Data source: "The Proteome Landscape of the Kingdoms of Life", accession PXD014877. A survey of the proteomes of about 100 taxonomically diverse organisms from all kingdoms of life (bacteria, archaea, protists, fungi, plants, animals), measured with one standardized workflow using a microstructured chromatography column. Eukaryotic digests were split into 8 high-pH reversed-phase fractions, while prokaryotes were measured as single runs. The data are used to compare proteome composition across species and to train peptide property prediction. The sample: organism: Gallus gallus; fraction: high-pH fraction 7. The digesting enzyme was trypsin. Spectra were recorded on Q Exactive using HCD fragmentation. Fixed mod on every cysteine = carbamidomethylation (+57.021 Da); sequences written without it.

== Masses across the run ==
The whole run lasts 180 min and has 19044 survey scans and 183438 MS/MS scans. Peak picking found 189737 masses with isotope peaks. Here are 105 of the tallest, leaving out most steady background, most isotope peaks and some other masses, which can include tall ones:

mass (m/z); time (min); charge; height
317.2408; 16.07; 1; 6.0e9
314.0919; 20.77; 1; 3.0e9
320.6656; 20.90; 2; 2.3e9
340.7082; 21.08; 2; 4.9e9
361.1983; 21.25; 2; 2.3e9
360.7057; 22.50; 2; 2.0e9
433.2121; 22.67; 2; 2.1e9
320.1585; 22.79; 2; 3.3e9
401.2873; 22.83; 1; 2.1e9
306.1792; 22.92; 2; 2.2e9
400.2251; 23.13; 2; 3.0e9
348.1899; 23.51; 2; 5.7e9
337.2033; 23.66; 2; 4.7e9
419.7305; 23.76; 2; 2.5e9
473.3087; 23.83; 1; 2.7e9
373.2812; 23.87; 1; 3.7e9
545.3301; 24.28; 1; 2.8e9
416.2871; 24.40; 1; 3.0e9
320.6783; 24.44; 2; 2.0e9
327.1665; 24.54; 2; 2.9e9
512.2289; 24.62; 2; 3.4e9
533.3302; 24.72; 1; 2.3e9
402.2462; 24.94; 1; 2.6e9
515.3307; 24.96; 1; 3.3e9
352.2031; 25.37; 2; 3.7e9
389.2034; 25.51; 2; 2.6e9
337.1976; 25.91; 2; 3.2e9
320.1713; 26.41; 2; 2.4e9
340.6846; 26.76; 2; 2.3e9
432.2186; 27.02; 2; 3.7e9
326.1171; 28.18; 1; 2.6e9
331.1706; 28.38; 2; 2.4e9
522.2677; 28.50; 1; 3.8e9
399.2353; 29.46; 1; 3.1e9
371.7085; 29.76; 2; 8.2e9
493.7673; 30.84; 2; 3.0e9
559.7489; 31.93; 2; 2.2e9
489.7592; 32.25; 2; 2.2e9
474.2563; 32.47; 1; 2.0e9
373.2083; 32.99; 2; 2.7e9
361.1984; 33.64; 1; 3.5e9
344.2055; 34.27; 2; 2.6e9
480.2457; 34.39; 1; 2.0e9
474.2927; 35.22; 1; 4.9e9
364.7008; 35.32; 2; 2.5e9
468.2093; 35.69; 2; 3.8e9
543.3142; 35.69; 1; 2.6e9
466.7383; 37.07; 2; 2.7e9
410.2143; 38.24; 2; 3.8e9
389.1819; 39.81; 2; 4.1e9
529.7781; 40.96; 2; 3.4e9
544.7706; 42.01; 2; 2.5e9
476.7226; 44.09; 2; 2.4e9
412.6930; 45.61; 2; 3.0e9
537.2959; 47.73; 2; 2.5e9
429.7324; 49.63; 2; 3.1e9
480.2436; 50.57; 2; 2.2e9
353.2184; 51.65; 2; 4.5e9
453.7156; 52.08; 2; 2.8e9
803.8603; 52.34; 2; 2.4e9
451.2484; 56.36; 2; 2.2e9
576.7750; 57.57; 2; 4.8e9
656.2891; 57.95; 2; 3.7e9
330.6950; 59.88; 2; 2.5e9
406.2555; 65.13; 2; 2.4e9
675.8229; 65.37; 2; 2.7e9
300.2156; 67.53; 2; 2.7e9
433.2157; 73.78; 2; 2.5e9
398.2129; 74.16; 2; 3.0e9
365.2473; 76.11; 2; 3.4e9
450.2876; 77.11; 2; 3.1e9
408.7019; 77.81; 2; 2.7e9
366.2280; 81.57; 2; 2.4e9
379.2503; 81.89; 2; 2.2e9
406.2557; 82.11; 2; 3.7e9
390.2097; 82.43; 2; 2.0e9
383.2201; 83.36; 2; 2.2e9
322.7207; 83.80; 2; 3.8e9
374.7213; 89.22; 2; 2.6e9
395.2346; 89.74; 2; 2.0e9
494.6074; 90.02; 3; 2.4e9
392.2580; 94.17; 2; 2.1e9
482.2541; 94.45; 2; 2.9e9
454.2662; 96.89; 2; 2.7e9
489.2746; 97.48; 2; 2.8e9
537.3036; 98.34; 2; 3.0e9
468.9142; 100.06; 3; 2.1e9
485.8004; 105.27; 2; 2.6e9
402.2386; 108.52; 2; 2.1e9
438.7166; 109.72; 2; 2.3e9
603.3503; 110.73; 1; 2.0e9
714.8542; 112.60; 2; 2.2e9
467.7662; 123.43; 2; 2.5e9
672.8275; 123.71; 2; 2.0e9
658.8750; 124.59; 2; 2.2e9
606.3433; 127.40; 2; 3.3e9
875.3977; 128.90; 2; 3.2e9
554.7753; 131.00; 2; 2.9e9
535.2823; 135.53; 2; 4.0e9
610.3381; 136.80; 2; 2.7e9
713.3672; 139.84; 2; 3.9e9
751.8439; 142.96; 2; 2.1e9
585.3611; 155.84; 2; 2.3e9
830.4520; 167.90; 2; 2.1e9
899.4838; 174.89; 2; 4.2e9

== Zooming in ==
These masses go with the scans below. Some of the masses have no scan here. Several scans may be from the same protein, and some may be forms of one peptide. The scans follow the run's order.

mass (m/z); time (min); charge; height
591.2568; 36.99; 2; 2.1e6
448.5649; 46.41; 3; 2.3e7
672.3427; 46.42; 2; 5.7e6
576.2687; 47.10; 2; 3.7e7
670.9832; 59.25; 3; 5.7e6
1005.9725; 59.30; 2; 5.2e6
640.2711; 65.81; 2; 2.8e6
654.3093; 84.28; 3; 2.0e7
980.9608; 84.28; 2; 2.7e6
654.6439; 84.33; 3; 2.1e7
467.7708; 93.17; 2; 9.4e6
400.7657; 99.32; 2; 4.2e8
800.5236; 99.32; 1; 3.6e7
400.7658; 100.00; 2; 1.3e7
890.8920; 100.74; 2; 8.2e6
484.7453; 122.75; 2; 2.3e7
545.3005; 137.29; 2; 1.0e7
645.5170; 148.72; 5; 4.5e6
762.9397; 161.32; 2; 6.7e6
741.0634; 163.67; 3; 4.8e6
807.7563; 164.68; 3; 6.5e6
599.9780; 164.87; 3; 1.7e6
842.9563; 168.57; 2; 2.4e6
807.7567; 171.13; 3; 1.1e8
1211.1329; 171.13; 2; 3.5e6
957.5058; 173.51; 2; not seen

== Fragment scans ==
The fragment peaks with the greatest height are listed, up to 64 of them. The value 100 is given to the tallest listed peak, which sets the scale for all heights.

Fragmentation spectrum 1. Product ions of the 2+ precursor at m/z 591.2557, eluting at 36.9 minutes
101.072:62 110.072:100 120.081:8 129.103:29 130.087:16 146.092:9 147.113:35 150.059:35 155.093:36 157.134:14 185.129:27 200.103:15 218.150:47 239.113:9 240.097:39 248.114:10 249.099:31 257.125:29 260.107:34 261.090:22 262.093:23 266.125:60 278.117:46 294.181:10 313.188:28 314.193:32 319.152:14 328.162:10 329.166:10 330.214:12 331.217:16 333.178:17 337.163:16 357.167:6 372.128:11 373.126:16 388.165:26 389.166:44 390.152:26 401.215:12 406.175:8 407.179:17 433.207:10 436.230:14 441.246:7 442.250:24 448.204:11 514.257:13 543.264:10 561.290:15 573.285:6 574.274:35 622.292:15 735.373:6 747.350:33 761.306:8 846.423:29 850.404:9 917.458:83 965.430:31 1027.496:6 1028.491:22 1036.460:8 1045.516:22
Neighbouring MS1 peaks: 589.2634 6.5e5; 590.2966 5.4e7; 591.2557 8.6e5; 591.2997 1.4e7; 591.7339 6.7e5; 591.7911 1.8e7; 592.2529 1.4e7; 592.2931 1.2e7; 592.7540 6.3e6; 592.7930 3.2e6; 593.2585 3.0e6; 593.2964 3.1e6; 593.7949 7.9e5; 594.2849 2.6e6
Ions assigned: none
Assignment: unassigned
A peptide near this m/z would explain some peaks: HQAVGELDDAK/2 at m/z 591.79, with 147.113: y1; 218.150: y2; 266.125: b2; 333.178: y3; 337.163: b3; 436.230: b4; 448.204: y4; 561.290: y5; 622.292: b6; 747.350: y7; 846.423: y8; 850.404: b8; 917.458: y9; 965.430: b9; 1045.516: y10

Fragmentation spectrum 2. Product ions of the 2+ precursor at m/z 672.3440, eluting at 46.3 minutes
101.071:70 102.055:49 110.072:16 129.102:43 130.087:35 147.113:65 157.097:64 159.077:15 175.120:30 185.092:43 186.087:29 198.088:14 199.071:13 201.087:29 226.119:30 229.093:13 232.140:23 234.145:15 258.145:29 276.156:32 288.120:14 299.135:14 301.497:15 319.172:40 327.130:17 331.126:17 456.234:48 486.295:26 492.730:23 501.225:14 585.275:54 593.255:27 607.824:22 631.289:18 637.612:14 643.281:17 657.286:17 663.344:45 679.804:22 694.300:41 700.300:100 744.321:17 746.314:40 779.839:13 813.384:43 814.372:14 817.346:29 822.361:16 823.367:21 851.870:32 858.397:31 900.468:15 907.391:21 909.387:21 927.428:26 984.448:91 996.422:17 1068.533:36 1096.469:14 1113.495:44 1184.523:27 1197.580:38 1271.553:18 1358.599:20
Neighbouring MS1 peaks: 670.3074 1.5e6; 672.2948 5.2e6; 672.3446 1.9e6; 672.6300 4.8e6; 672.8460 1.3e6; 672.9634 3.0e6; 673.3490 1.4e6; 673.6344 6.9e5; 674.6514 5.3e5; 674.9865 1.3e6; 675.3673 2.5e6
Ions assigned: 147.113: y1; 276.156: y2; 486.295: y4; 607.824: y10 2+; 331.126: b3; 858.397: b7; 1068.533: b9; 1197.580: b10; 129.102: y1-H2O; 130.087: y1-NH3; 258.145: y2-H2O; 199.071: b2-H2O; 102.055: a1; 663.344: p-H2O 2+
Assignment: ESNIEREPLEK
Confidence: 99%
Source protein: Succinate dehydrogenase assembly factor 4, mitochondrial (SDHAF4, A0A8V0X9I2)

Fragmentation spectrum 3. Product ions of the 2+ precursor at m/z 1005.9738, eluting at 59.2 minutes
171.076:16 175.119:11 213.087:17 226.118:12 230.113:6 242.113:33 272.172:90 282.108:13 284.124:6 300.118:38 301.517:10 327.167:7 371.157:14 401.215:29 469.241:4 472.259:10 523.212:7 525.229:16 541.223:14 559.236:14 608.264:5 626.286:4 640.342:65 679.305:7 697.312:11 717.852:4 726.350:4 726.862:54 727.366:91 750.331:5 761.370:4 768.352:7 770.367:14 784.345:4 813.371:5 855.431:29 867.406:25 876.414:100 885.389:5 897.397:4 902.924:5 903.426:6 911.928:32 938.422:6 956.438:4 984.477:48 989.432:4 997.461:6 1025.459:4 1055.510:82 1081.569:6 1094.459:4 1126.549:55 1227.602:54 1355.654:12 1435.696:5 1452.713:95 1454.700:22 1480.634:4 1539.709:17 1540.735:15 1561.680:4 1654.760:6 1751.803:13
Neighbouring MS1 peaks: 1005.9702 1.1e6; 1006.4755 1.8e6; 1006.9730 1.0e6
Ions assigned: 175.119: y1; 272.172: y2; 401.215: y3; 472.259: y4; 640.342: y6; 727.366: y7; 855.431: y8; 984.477: y9; 1055.510: y10; 1126.549: y11; 1227.602: y12; 1355.654: y13; 1452.713: y14; 726.862: y14 2+; 770.367: y15 2+; 1654.760: y16; 1751.803: y17; 876.414: y17 2+; 911.928: y18 2+; 559.236: b6; 784.345: b8; 885.389: b9; 956.438: b10; 1539.709: b16; 1435.696: y14-NH3; 717.852: y14-H2O 2+; 761.370: y15-H2O 2+; 867.406: y17-H2O 2+; 902.924: y18-H2O 2+; 903.426: y18-NH3 2+; 171.076: b2-H2O; 242.113: b3-H2O; 541.223: b6-H2O; 938.422: b10-H2O; 997.461: p-NH3 2+; 213.087: PD internal; 226.118: PQ internal; 230.113: QT internal; 282.108: PDS-H2O internal; 284.124: APD internal; 300.118: PDS internal; 327.167: PQT internal; 371.157: APDS internal; 469.241: PQTAA internal; 525.229: PDSPQ internal
Assignment: STAPDSPQTAAEQSPAAEPR
Confidence: 99%
Source protein: RING-type E3 ubiquitin transferase (LOC121106446, A0A8V0ZI20)

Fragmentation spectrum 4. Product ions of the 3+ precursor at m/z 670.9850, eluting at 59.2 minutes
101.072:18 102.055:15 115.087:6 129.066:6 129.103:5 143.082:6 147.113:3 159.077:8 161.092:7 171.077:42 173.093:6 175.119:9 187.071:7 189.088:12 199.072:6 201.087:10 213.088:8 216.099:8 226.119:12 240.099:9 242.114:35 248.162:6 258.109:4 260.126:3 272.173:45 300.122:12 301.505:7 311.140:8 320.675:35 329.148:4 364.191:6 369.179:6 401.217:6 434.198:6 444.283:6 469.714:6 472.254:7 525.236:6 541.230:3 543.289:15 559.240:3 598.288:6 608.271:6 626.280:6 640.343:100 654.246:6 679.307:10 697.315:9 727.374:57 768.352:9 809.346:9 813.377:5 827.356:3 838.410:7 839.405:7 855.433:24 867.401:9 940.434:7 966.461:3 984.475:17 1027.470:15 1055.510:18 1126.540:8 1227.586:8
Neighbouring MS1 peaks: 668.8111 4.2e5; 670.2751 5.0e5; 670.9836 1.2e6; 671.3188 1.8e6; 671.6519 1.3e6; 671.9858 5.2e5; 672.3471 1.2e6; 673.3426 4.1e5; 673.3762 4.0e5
The same neutral mass as scan 3, in a different charge state and at about the same time. Recurring here: that scan's y4, y6, y7, y8, y9, y10, y11 and y12.
Ions assigned: 175.119: y1; 272.173: y2; 401.217: y3; 472.254: y4; 543.289: y5; 640.343: y6; 320.675: y6 2+; 727.374: y7; 364.191: y7 2+; 855.433: y8; 984.475: y9; 1055.510: y10; 1126.540: y11; 1227.586: y12; 189.088: b2; 260.126: b3; 559.240: b6; 1027.470: b11; 838.410: y8-NH3; 966.461: y9-H2O; 171.077: b2-H2O; 242.114: b3-H2O; 541.230: b6-H2O; 161.092: a2; 115.087: AA-CO internal; 143.082: AA internal; 173.093: TA internal; 201.087: AE internal; 213.088: PD internal; 216.099: QS internal; 226.119: PQ internal; 240.099: EQ-H2O internal; 258.109: EQ internal; 300.122: PDS internal; 329.148: AEQ internal; 369.179: PAAE internal; 598.288: PQTAAE internal; 626.280: PDSPQT internal; 101.072: Q immonium; 102.055: E immonium
Assignment: STAPDSPQTAAEQSPAAEPR
Confidence: 99%
Source protein: RING-type E3 ubiquitin transferase (LOC121106446, A0A8V0ZI20)

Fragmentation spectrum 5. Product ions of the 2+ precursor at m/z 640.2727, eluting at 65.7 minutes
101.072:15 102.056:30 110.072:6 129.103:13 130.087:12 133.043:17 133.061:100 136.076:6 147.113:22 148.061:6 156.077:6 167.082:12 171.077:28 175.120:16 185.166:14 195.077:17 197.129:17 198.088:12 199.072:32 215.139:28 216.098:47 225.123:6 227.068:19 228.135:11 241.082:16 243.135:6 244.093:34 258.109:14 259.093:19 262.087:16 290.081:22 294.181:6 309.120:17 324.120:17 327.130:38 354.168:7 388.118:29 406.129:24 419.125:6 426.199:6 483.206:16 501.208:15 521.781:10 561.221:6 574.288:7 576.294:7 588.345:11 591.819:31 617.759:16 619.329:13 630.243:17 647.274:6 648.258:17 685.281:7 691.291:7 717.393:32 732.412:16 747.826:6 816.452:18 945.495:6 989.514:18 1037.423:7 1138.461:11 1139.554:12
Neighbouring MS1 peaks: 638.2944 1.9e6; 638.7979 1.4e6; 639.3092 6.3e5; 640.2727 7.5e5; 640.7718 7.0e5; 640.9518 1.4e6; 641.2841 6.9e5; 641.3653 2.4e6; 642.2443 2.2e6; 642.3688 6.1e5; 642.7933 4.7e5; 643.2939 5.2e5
Ions assigned: 133.061: y1; 1037.423: y8; 243.135: b2; 648.258: b5; 244.093: y2-H2O; 225.123: b2-H2O; 354.168: b3-H2O; 483.206: b4-H2O; 630.243: b5-H2O; 102.056: a1; 215.139: a2; 388.118: EEM(ox)-H2O internal; 406.129: EEM(ox) internal; 101.072: Q immonium
Assignment: EIEEM(ox)LQEEN
Confidence: 50%
Source protein: Synapse-associated protein 1 (SYAP1, A0A8V0XCH1), if the peptide is right

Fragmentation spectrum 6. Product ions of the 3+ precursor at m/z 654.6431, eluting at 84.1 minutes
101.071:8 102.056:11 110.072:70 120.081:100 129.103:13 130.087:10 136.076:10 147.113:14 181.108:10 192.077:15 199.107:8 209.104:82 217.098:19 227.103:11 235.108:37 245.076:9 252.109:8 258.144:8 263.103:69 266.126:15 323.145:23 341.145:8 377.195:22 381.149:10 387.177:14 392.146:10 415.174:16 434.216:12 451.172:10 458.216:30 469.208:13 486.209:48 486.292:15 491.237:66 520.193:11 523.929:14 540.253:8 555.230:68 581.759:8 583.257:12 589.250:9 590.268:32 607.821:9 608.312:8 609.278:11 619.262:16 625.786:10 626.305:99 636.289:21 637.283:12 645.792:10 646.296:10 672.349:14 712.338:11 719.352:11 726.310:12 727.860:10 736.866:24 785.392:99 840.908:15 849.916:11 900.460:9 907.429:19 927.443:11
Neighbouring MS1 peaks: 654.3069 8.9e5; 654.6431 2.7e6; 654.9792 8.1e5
Ions assigned: 147.113: y1; 486.292: y4; 607.821: y10 2+; 672.349: y11 2+; 736.866: y12 2+; 785.392: y13 2+; 523.929: y13 3+; 849.916: y14 2+; 907.429: y15 2+; 263.103: b2; 392.146: b3; 129.103: y1-H2O; 130.087: y1-NH3; 258.144: y2-H2O; 727.860: y12-H2O 2+; 840.908: y14-H2O 2+; 235.108: a2; 102.056: E immonium; 120.081: F immonium
Assignment: FDEPEESNIEREPLEK isolated at M+1
Confidence: 99%
Source protein: Succinate dehydrogenase assembly factor 4, mitochondrial (SDHAF4, A0A8V0X9I2)

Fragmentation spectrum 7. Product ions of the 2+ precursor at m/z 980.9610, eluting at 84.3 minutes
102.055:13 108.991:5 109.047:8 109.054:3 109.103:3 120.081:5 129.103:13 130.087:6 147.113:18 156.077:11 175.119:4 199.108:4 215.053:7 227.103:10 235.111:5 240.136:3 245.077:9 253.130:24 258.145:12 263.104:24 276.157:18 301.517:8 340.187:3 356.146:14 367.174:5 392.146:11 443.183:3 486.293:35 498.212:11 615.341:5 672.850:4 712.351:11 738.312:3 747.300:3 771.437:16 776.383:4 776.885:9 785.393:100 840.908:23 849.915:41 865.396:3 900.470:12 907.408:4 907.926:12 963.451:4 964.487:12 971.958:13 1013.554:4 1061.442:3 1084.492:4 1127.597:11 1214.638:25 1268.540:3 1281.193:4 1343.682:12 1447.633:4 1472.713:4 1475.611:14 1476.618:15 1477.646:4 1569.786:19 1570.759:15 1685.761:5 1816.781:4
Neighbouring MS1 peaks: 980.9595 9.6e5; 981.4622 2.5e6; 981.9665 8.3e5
Relative to scan 2, this peptide measures about 617.23 Da heavier. Recurring here: that scan's y1, y2 and y4. Shifted by that mass: scan 2's b7 to 1475.611 (b12 here), b9 to 1685.761 (b14 here).
Ions assigned: 147.113: y1; 276.157: y2; 486.293: y4; 615.341: y5; 771.437: y6; 900.470: y7; 1013.554: y8; 1127.597: y9; 1214.638: y10; 1343.682: y11; 1472.713: y12; 1569.786: y13; 785.393: y13 2+; 849.915: y14 2+; 263.104: b2; 392.146: b3; 1061.442: b9; 1475.611: b12; 738.312: b12 2+; 1685.761: b14; 129.103: y1-H2O; 130.087: y1-NH3; 258.145: y2-H2O; 776.383: y13-H2O 2+; 776.885: y13-NH3 2+; 840.908: y14-H2O 2+; 235.111: a2; 1447.633: a12; 971.958: p-H2O 2+; 199.108: EP-CO internal; 227.103: EP internal; 245.077: DE internal; 340.187: EPL internal; 356.146: EPE internal; 102.055: E immonium; 120.081: F immonium; 1476.618: b12 isotope
Assignment: FDEPEESNIEREPLEK
Confidence: 99%
Source protein: Succinate dehydrogenase assembly factor 4, mitochondrial (SDHAF4, A0A8V0X9I2)

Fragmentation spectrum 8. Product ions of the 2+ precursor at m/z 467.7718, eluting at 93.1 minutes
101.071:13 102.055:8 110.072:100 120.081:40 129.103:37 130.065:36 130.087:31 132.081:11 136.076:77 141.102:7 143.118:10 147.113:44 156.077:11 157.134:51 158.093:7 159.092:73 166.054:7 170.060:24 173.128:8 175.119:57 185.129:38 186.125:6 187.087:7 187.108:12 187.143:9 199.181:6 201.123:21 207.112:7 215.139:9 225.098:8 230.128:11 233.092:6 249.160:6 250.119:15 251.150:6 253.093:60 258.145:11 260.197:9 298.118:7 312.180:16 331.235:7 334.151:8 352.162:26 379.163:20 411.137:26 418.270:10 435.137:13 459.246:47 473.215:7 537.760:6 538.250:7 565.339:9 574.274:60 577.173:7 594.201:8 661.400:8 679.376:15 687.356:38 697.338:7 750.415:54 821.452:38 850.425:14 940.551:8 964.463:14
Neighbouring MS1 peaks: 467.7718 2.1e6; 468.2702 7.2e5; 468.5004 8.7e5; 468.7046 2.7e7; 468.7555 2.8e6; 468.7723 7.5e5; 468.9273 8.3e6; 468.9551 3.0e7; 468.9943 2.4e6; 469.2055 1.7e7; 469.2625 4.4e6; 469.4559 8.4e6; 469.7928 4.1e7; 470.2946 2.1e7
Ions assigned: 147.113: y1; 260.197: y2; 331.235: y3; 418.270: y4; 565.339: y5; 679.376: y6; 750.415: y7; 821.452: y8; 185.129: b2; 129.103: y1-H2O; 130.087: y1-NH3; 201.123: y4-NH3 2+; 157.134: a2; 120.081: F immonium
Assignment: LAANFSALK
Confidence: 99%
Source protein: RING-type E3 ubiquitin transferase (LOC121106446, A0A8V0ZI20)

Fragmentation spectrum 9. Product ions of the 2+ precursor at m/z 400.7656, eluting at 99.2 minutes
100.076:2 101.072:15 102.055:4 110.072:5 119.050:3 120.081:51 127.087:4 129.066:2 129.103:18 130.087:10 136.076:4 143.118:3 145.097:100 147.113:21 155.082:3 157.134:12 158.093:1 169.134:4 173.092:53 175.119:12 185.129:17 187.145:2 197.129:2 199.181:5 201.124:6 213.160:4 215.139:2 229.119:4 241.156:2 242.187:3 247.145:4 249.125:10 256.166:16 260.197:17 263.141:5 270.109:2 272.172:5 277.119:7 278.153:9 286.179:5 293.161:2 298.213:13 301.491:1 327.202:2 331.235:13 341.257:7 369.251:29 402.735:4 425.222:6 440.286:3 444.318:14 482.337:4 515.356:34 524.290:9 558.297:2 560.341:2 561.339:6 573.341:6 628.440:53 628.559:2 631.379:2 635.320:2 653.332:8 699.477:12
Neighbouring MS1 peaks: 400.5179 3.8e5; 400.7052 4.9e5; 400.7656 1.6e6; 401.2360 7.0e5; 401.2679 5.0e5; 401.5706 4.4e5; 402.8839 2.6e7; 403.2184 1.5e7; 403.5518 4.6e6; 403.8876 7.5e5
Ions assigned: 147.113: y1; 260.197: y2; 331.235: y3; 444.318: y4; 515.356: y5; 628.440: y6; 699.477: y7; 173.092: b2; 286.179: b3; 129.103: y1-H2O; 130.087: y1-NH3; 242.187: y2-H2O; 155.082: b2-H2O; 145.097: a2; 157.134: AL-CO internal; 185.129: AL internal; 256.166: ALA internal; 298.213: LAL internal; 369.251: ALAL internal
Assignment: TALALAIK
Confidence: 99%
Source protein: Proteasome subunit alpha type (PSMA4, F1NC02)

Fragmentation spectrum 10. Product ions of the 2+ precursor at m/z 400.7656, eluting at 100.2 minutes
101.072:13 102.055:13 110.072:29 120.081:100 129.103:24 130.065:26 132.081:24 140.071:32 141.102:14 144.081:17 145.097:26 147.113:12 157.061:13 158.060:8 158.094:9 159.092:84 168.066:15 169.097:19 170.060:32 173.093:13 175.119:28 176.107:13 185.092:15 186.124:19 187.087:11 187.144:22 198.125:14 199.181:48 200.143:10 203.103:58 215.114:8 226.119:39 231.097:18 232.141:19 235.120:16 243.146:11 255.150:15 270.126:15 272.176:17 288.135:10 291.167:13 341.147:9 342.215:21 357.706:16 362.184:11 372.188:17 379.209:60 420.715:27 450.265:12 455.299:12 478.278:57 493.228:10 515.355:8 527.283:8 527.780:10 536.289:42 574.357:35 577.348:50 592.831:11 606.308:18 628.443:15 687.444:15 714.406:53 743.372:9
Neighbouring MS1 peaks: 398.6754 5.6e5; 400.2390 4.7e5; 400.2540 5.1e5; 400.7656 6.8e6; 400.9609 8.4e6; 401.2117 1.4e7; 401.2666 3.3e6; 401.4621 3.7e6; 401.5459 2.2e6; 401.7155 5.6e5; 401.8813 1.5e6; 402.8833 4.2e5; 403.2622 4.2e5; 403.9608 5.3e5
Ions assigned: 147.113: y1; 515.355: y5; 628.443: y6; 173.093: b2; 129.103: y1-H2O; 145.097: a2
Assignment: TALALAIK
Confidence: 25%
Source protein: Proteasome subunit alpha type (PSMA4, F1NC02), if the peptide is right

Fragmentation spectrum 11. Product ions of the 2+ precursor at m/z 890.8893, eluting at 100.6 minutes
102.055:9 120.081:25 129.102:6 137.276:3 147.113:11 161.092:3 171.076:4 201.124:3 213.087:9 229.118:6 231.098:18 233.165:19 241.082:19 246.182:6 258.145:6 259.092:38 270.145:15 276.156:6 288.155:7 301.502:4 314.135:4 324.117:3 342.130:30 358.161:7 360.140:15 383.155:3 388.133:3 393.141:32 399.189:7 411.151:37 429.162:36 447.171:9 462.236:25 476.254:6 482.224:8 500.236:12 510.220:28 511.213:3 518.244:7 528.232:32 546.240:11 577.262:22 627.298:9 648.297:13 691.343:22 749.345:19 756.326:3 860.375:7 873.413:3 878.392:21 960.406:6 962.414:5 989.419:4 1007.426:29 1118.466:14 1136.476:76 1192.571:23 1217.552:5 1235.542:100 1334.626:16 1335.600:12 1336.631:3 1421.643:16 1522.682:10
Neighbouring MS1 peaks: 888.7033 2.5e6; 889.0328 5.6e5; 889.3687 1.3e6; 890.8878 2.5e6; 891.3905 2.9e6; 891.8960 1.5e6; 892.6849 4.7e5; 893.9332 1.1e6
Ions assigned: 147.113: y1; 276.156: y2; 462.236: y3; 577.262: y4; 648.297: y5; 749.345: y6; 878.392: y7; 1007.426: y8; 1136.476: y9; 1235.542: y10; 1334.626: y11; 1421.643: y12; 1522.682: y13; 259.092: b2; 360.140: b3; 447.171: b4; 546.240: b5; 129.102: y1-H2O; 258.145: y2-H2O; 860.375: y7-H2O; 989.419: y8-H2O; 1118.466: y9-H2O; 241.082: b2-H2O; 342.130: b3-H2O; 429.162: b4-H2O; 528.232: b5-H2O; 627.298: b6-H2O; 102.055: a1; 231.098: a2; 518.244: a5; 201.124: VE-CO internal; 229.118: VE internal; 270.145: TSV-H2O internal; 288.155: TSV internal; 358.161: VEE internal; 388.133: EEE internal
Assignment: EETSVVEEETADWEK
Confidence: 99%
Source protein: Synapse-associated protein 1 (SYAP1, A0A8V0XCH1)

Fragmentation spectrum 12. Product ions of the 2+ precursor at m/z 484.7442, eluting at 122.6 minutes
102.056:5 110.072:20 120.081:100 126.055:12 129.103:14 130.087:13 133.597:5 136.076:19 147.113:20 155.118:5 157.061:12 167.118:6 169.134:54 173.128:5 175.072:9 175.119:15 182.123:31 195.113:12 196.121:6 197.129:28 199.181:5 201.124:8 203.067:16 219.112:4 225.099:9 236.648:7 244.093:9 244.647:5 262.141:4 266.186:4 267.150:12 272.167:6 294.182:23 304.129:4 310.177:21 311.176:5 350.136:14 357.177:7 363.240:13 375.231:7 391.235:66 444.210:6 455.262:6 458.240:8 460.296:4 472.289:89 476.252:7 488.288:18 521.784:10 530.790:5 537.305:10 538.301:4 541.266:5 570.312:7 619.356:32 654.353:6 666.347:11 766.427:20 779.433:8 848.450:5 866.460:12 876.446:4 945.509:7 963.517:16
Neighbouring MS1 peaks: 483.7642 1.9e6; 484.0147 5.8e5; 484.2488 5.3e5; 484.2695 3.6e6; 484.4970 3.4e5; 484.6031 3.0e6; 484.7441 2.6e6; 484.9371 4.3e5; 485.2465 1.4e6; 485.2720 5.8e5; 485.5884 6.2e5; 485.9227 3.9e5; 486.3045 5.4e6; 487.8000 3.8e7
Ions assigned: 175.119: y1; 472.289: y4; 236.648: y4 2+; 619.356: y5; 766.427: y6; 203.067: b2; 350.136: b3; 455.262: y4-NH3; 175.072: a2; 120.081: F immonium
Assignment: SDFFPSLR
Confidence: 99%
Source protein: TLC domain-containing protein 1 (TLCD1, F1NZP5)

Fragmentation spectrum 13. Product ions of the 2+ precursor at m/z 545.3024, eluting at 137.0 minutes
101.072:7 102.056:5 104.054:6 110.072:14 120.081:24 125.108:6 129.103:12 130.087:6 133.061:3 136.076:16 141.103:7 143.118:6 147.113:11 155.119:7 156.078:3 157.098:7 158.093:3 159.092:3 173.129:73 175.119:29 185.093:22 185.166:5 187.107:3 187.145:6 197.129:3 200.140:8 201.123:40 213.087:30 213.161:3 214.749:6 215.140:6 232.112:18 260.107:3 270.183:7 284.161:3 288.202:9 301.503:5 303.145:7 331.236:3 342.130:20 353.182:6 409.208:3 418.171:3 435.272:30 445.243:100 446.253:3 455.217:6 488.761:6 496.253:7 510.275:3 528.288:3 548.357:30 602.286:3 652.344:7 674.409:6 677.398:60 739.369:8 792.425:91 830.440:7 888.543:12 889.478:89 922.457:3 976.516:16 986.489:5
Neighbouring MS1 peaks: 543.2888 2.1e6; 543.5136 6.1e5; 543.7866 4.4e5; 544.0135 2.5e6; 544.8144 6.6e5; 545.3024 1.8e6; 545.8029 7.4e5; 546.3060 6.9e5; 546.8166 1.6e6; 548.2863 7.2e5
Ions assigned: 175.119: y1; 288.202: y2; 435.272: y3; 548.357: y4; 677.398: y5; 792.425: y6; 889.478: y7; 445.243: y7 2+; 976.516: y8; 488.761: y8 2+; 201.123: b2; 158.093: y1-NH3; 173.129: a2; 270.183: a3; 157.098: SP-CO internal; 185.093: SP internal; 213.087: PD internal; 342.130: PDE internal; 455.217: PDEI internal; 602.286: PDEIF internal; 102.056: E immonium; 120.081: F immonium
Assignment: LSPDEIFLR
Confidence: 99%
Source protein: RING-type E3 ubiquitin transferase (LOC121106446, A0A8V0ZI20)

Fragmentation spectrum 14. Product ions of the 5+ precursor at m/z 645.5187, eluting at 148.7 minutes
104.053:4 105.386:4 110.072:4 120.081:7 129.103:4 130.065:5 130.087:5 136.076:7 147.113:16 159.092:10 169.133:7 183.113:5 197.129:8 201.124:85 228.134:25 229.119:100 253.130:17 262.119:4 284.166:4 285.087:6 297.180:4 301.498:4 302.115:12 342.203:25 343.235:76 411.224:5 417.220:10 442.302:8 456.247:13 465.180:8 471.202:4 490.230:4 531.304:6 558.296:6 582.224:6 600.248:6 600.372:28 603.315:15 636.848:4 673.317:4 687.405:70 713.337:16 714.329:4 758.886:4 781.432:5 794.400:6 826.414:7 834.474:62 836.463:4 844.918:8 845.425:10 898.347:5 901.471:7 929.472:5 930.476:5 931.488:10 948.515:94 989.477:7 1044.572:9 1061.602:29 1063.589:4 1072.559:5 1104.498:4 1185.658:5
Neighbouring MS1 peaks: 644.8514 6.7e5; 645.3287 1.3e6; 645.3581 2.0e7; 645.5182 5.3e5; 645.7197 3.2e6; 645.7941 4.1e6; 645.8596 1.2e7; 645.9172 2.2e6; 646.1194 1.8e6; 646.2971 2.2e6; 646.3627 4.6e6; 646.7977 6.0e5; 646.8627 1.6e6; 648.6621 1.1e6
Ions assigned: 147.113: y1; 284.166: y2; 781.432: y6; 758.886: y13 2+; 794.400: y14 2+; 844.918: y15 2+; 901.471: y16 2+; 582.224: b6; 898.347: b9; 129.103: y1-H2O; 130.087: y1-NH3; 104.053: M immonium; 110.072: H immonium; 159.092: W immonium; 845.425: y15 2+ isotope
Assignment: GSHNDAMGQLQSPVLTADDAPHSLPTWLHK
Confidence: 90%
Source protein: RING-type E3 ubiquitin transferase (LOC121106446, A0A8V0ZI20)
Likely co-fragmented peptide: DLLNFSGTVPVK/2 at m/z 645.36, with 229.119: b2; 342.203: b3; 343.235: y3; 442.302: y4; 456.247: b4; 600.372: y6; 603.315: b5; 687.405: y7; 834.474: y8; 948.515: y9; 1061.602: y10

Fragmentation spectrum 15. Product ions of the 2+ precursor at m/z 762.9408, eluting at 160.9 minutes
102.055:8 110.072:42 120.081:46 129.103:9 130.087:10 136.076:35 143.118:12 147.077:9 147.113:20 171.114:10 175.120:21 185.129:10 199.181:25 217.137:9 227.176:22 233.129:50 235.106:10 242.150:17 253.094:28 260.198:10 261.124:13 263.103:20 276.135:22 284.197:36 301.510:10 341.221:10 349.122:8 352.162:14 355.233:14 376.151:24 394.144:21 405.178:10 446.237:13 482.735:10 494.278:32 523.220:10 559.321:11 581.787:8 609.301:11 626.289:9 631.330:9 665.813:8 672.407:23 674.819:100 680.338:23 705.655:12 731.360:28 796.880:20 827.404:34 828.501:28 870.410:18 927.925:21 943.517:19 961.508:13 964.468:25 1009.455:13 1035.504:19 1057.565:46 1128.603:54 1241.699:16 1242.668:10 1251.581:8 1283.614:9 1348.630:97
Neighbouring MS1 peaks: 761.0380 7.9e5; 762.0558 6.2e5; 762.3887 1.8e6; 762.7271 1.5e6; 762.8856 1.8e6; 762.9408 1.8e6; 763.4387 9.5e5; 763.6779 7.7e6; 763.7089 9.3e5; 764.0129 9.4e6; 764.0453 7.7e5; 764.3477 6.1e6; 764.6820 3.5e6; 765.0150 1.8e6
Ions assigned: 175.120: y1; 446.237: y4; 559.321: y5; 672.407: y6; 828.501: y8; 943.517: y9; 1057.565: y10; 1128.603: y11; 1241.699: y12; 171.114: b2; 284.197: b3; 143.118: a2; 355.233: GILA internal; 102.055: E immonium
Assignment: LGILANDGVLLAAER
Confidence: 99%
Source protein: Proteasome subunit alpha type (PSMA4, F1NC02)

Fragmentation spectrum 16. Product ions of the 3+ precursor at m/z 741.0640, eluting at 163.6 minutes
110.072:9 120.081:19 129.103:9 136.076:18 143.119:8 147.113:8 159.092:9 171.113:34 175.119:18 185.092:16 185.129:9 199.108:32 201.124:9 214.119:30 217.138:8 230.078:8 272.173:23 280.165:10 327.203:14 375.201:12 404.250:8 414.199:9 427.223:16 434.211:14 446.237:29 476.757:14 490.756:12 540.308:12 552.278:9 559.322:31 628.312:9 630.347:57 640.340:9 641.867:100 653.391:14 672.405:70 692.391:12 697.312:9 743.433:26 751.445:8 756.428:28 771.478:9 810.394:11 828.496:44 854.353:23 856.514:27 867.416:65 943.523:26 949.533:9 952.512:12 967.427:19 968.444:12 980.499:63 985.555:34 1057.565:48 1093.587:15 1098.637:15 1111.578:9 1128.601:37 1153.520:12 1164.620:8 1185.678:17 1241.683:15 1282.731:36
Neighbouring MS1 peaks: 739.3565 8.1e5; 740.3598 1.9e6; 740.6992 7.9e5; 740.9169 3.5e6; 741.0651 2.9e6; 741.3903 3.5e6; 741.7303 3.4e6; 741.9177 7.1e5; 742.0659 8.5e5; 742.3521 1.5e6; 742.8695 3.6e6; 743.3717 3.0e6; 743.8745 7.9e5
Relative to scan 15, the neutral mass is about 696.30 Da heavier. Recurring here: that scan's y4, y5, y6, y8, y9, y10, y11 and y12. Shifted by that mass: that scan's b3 to 980.499 (b10 here).
Ions assigned: 175.119: y1; 375.201: y3; 446.237: y4; 559.322: y5; 280.165: y5 2+; 672.405: y6; 771.478: y7; 828.496: y8; 943.523: y9; 1057.565: y10; 1128.601: y11; 1241.683: y12; 171.113: b2; 697.312: b7; 810.394: b8; 867.416: b9; 434.211: b9 2+; 980.499: b10; 490.756: b10 2+; 1093.587: b11; 1164.620: b12; 1111.578: y11-NH3; 143.119: a2; 952.512: a10; 185.129: LA internal; 230.078: ND internal; 414.199: LAND internal; 110.072: H immonium
Assignment: IGHAGTCLGILANDGVLLAAER
Confidence: 99%
Source protein: Proteasome subunit alpha type (PSMA4, F1NC02)

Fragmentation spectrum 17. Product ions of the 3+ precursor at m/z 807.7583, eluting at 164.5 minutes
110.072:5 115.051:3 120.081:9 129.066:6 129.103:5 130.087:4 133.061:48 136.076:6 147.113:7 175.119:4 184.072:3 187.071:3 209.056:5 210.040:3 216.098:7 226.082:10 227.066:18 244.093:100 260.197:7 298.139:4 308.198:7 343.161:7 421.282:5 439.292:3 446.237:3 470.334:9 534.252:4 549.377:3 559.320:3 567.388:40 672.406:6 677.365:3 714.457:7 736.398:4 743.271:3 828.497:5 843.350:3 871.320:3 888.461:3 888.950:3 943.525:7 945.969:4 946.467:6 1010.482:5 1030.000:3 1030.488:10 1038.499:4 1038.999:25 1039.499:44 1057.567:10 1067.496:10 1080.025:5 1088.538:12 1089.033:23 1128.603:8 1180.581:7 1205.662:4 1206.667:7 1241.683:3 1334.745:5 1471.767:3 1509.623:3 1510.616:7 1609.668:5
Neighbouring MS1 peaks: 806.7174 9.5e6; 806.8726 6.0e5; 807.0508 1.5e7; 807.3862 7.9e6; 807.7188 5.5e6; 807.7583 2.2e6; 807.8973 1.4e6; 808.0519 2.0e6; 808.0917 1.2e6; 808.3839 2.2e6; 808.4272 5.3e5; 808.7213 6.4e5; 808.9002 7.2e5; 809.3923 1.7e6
Relative to scan 16, the neutral mass is about 200.08 Da heavier. Recurring here: that scan's y4, y5, y6, y8, y9, y10, y11 and y12. Shifted by that mass, divided by the ion's charge: scan 16's b8 to 1010.482 (b10 here), b9 to 1067.496 (b11 here), b9 2+ to 534.252 (b11 2+ here), b10 to 1180.581 (b12 here).
Ions assigned: 175.119: y1; 446.237: y4; 559.320: y5; 672.406: y6; 828.497: y8; 943.525: y9; 1057.567: y10; 1128.603: y11; 1241.683: y12; 1010.482: b10; 1067.496: b11; 534.252: b11 2+; 1180.581: b12; 1039.499: a11; 110.072: H immonium
Assignment: EAIGHAGTCLGILANDGVLLAAER
Confidence: 90%
Source protein: Proteasome subunit alpha type (PSMA4, F1NC02)

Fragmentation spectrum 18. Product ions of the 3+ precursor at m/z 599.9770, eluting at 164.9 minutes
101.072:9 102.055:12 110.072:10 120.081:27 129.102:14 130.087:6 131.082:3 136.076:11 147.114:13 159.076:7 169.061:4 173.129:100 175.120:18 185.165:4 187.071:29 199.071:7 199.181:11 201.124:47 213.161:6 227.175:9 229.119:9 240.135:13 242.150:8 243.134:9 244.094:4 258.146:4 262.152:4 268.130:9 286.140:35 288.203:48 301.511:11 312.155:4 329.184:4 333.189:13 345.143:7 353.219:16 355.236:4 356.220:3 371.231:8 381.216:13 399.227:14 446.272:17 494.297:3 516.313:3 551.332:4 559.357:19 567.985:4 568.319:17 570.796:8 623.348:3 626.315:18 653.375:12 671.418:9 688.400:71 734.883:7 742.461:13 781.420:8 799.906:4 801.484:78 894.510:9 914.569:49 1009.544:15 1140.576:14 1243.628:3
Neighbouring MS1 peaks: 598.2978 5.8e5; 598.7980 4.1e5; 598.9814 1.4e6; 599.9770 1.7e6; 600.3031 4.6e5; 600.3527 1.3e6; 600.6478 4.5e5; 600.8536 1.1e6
Ions assigned: 175.120: y1; 288.203: y2; 516.313: y4; 653.375: y5; 894.510: y7; 1009.544: y8; 1140.576: y9; 570.796: y9 2+; 734.883: y12 2+; 201.124: b2; 626.315: y10-NH3 2+; 312.155: b3-H2O; 173.129: a2; 329.184: SLQ internal; 101.072: Q immonium; 102.055: E immonium; 110.072: H immonium
Assignment: SLESLQMDLQHLDIR
Confidence: 99%
Source protein: RING-type E3 ubiquitin transferase (LOC121106446, A0A8V0ZI20)

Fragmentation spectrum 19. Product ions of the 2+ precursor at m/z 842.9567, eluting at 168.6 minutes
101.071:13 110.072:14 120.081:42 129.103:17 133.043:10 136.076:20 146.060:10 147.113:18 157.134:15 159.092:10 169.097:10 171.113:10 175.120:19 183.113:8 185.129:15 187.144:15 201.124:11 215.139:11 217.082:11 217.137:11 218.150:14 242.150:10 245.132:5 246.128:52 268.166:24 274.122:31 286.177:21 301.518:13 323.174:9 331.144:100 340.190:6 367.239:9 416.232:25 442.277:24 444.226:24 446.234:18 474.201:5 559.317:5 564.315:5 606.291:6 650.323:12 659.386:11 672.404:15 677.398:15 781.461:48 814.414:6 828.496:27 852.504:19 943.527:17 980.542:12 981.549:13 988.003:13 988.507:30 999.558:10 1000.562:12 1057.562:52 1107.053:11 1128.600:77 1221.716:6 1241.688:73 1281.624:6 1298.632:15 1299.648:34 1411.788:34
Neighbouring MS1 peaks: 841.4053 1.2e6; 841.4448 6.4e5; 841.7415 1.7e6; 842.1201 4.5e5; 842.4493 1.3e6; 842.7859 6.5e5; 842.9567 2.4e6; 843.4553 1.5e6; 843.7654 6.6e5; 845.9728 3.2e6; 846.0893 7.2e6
Relative to scan 15, this peptide measures about 160.03 Da heavier. Shared peaks include that scan's y4, y5, y6, y8, y9, y10, y11 and y12. Moved by the same mass: scan 15's b2 to 331.144 (b3 here), b3 to 444.226 (b4 here).
Ions assigned: 175.120: y1; 446.234: y4; 559.317: y5; 672.404: y6; 828.496: y8; 943.527: y9; 1057.562: y10; 1128.600: y11; 1241.688: y12; 1411.788: y14; 274.122: b2; 331.144: b3; 444.226: b4; 133.043: a1; 246.128: a2; 416.232: a4; 157.134: LA-CO internal; 171.113: LG internal; 185.129: LA internal
Assignment: CLGILANDGVLLAAER
Confidence: 99%
Source protein: Proteasome subunit alpha type (PSMA4, F1NC02)

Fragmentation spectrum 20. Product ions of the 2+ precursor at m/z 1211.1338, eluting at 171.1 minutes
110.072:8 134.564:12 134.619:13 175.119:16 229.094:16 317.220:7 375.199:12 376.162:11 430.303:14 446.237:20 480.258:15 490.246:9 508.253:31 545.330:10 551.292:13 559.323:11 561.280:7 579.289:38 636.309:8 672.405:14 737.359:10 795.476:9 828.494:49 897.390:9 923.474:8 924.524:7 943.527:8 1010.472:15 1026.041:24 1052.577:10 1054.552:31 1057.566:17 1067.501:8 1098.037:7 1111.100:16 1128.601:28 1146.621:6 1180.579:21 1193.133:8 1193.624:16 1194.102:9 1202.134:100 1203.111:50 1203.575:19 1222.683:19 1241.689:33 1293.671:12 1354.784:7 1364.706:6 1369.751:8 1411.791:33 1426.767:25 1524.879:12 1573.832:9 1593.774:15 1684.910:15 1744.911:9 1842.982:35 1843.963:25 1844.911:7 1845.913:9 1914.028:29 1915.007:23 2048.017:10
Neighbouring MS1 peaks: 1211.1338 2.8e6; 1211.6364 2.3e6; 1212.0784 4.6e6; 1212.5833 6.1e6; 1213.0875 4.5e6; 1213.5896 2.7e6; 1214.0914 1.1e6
Same neutral mass as scan 17, in a different charge state, but 7 min later. Recurring here: that scan's y4, y5, y6, y8, y9, y10, y11 and y12.
Ions assigned: 175.119: y1; 375.199: y3; 446.237: y4; 559.323: y5; 672.405: y6; 828.494: y8; 943.527: y9; 1057.566: y10; 1128.601: y11; 1241.689: y12; 1354.784: y13; 1411.791: y14; 1524.879: y15; 1684.910: y16; 1842.982: y18; 1914.028: y19; 1026.041: y20 2+; 1054.552: y21 2+; 1111.100: y22 2+; 1146.621: y23 2+; 508.253: b5; 579.289: b6; 636.309: b7; 737.359: b8; 897.390: b9; 1010.472: b10; 1067.501: b11; 1180.579: b12; 1293.671: b13; 1364.706: b14; 1593.774: b16; 490.246: b5-H2O; 561.280: b6-H2O; 1845.913: b19-NH3; 923.474: b19-NH3 2+; 480.258: a5; 551.292: a6; 1202.134: p-H2O 2+; 110.072: H immonium
Assignment: EAIGHAGTCLGILANDGVLLAAER
Confidence: 99%
Source protein: Proteasome subunit alpha type (PSMA4, F1NC02)

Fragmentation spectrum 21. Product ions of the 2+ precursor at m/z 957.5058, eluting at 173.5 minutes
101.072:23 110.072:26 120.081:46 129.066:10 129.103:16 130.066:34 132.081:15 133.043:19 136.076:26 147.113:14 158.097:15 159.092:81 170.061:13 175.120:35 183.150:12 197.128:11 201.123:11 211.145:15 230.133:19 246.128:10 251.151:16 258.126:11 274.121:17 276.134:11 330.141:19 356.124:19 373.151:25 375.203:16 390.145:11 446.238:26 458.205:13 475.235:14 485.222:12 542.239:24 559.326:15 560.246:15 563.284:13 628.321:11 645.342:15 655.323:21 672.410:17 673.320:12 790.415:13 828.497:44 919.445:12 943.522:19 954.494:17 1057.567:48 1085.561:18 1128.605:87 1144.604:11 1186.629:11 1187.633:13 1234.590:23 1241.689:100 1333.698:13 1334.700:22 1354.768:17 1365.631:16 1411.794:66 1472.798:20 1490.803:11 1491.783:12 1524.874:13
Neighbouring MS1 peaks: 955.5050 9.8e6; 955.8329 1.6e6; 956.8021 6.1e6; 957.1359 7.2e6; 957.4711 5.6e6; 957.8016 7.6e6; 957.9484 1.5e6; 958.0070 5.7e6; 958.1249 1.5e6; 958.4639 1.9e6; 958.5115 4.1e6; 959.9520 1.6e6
Against scan 19, the neutral mass is about 229.10 Da heavier. Shared peaks include that scan's y5, y6, y8, y9, y10, y11, y12 and y14. Shifted by that mass: scan 19's b3 to 560.246 (b6 here).
Ions assigned: 175.120: y1; 375.203: y3; 446.238: y4; 559.326: y5; 672.410: y6; 828.497: y8; 943.522: y9; 1057.567: y10; 1128.605: y11; 1241.689: y12; 1354.768: y13; 1411.794: y14; 1524.874: y15; 129.066: b2; 390.145: b4; 560.246: b6; 485.222: b5-H2O; 542.239: b6-H2O; 655.323: b7-H2O; 101.072: a2; 246.128: CL-CO internal; 274.121: CL internal; 133.043: C(cam) immonium
Assignment: AGTCLGILANDGVLLAAER
Confidence: 99%
Source protein: Proteasome subunit alpha type (PSMA4, F1NC02)

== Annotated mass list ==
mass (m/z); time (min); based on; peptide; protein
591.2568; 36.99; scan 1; no label; -
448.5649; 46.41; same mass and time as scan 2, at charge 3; ESNIEREPLEK; SDHAF4
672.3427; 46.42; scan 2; ESNIEREPLEK; SDHAF4
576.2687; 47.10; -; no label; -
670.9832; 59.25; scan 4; STAPDSPQTAAEQSPAAEPR; RING-type E3 ubiquitin transferase (A0A8V0ZI20)
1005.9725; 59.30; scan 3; STAPDSPQTAAEQSPAAEPR; RING-type E3 ubiquitin transferase (A0A8V0ZI20)
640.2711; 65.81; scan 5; EIEEM(ox)LQEEN (only a guess); SYAP1, if the peptide is right
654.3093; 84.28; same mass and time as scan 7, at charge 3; FDEPEESNIEREPLEK; SDHAF4
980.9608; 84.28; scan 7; FDEPEESNIEREPLEK; SDHAF4
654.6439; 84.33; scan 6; FDEPEESNIEREPLEK isolated at M+1; SDHAF4
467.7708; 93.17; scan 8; LAANFSALK; RING-type E3 ubiquitin transferase (A0A8V0ZI20)
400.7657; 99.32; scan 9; TALALAIK; PSMA4
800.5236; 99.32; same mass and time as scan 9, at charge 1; TALALAIK; PSMA4
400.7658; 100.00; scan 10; TALALAIK (only a guess); PSMA4, if the peptide is right
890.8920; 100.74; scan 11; EETSVVEEETADWEK; SYAP1
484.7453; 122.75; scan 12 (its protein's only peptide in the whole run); SDFFPSLR; TLCD1 (rests on one peptide)
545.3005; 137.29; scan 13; LSPDEIFLR; RING-type E3 ubiquitin transferase (A0A8V0ZI20)
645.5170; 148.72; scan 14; GSHNDAMGQLQSPVLTADDAPHSLPTWLHK; RING-type E3 ubiquitin transferase (A0A8V0ZI20)
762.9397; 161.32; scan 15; LGILANDGVLLAAER; PSMA4
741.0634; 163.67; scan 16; IGHAGTCLGILANDGVLLAAER; PSMA4
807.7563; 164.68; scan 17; EAIGHAGTCLGILANDGVLLAAER; PSMA4
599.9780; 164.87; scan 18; SLESLQMDLQHLDIR; RING-type E3 ubiquitin transferase (A0A8V0ZI20)
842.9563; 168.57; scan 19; CLGILANDGVLLAAER; PSMA4
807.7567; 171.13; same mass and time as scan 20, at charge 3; EAIGHAGTCLGILANDGVLLAAER; PSMA4
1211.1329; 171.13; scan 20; EAIGHAGTCLGILANDGVLLAAER; PSMA4
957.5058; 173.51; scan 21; AGTCLGILANDGVLLAAER; PSMA4

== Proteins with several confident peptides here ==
- Scans 2, 6 and 7: 2 peptides of Succinate dehydrogenase assembly factor 4, mitochondrial (SDHAF4, A0A8V0X9I2). These scans cover residues 61-76 of its 111 residues.
- Scans 3, 4, 8, 13, 14 and 18: 5 peptides of RING-type E3 ubiquitin transferase (LOC121106446, A0A8V0ZI20). These scans cover residues 90-98, 420-428, 777-791 and 895-944 of its 1151 residues.
- Scans 9, 15, 16, 17, 19, 20 and 21: 6 peptides of Proteasome subunit alpha type (PSMA4, F1NC02). These scans cover residues 26-49 and 188-195 of its 261 residues. Scan 10 may belong here too.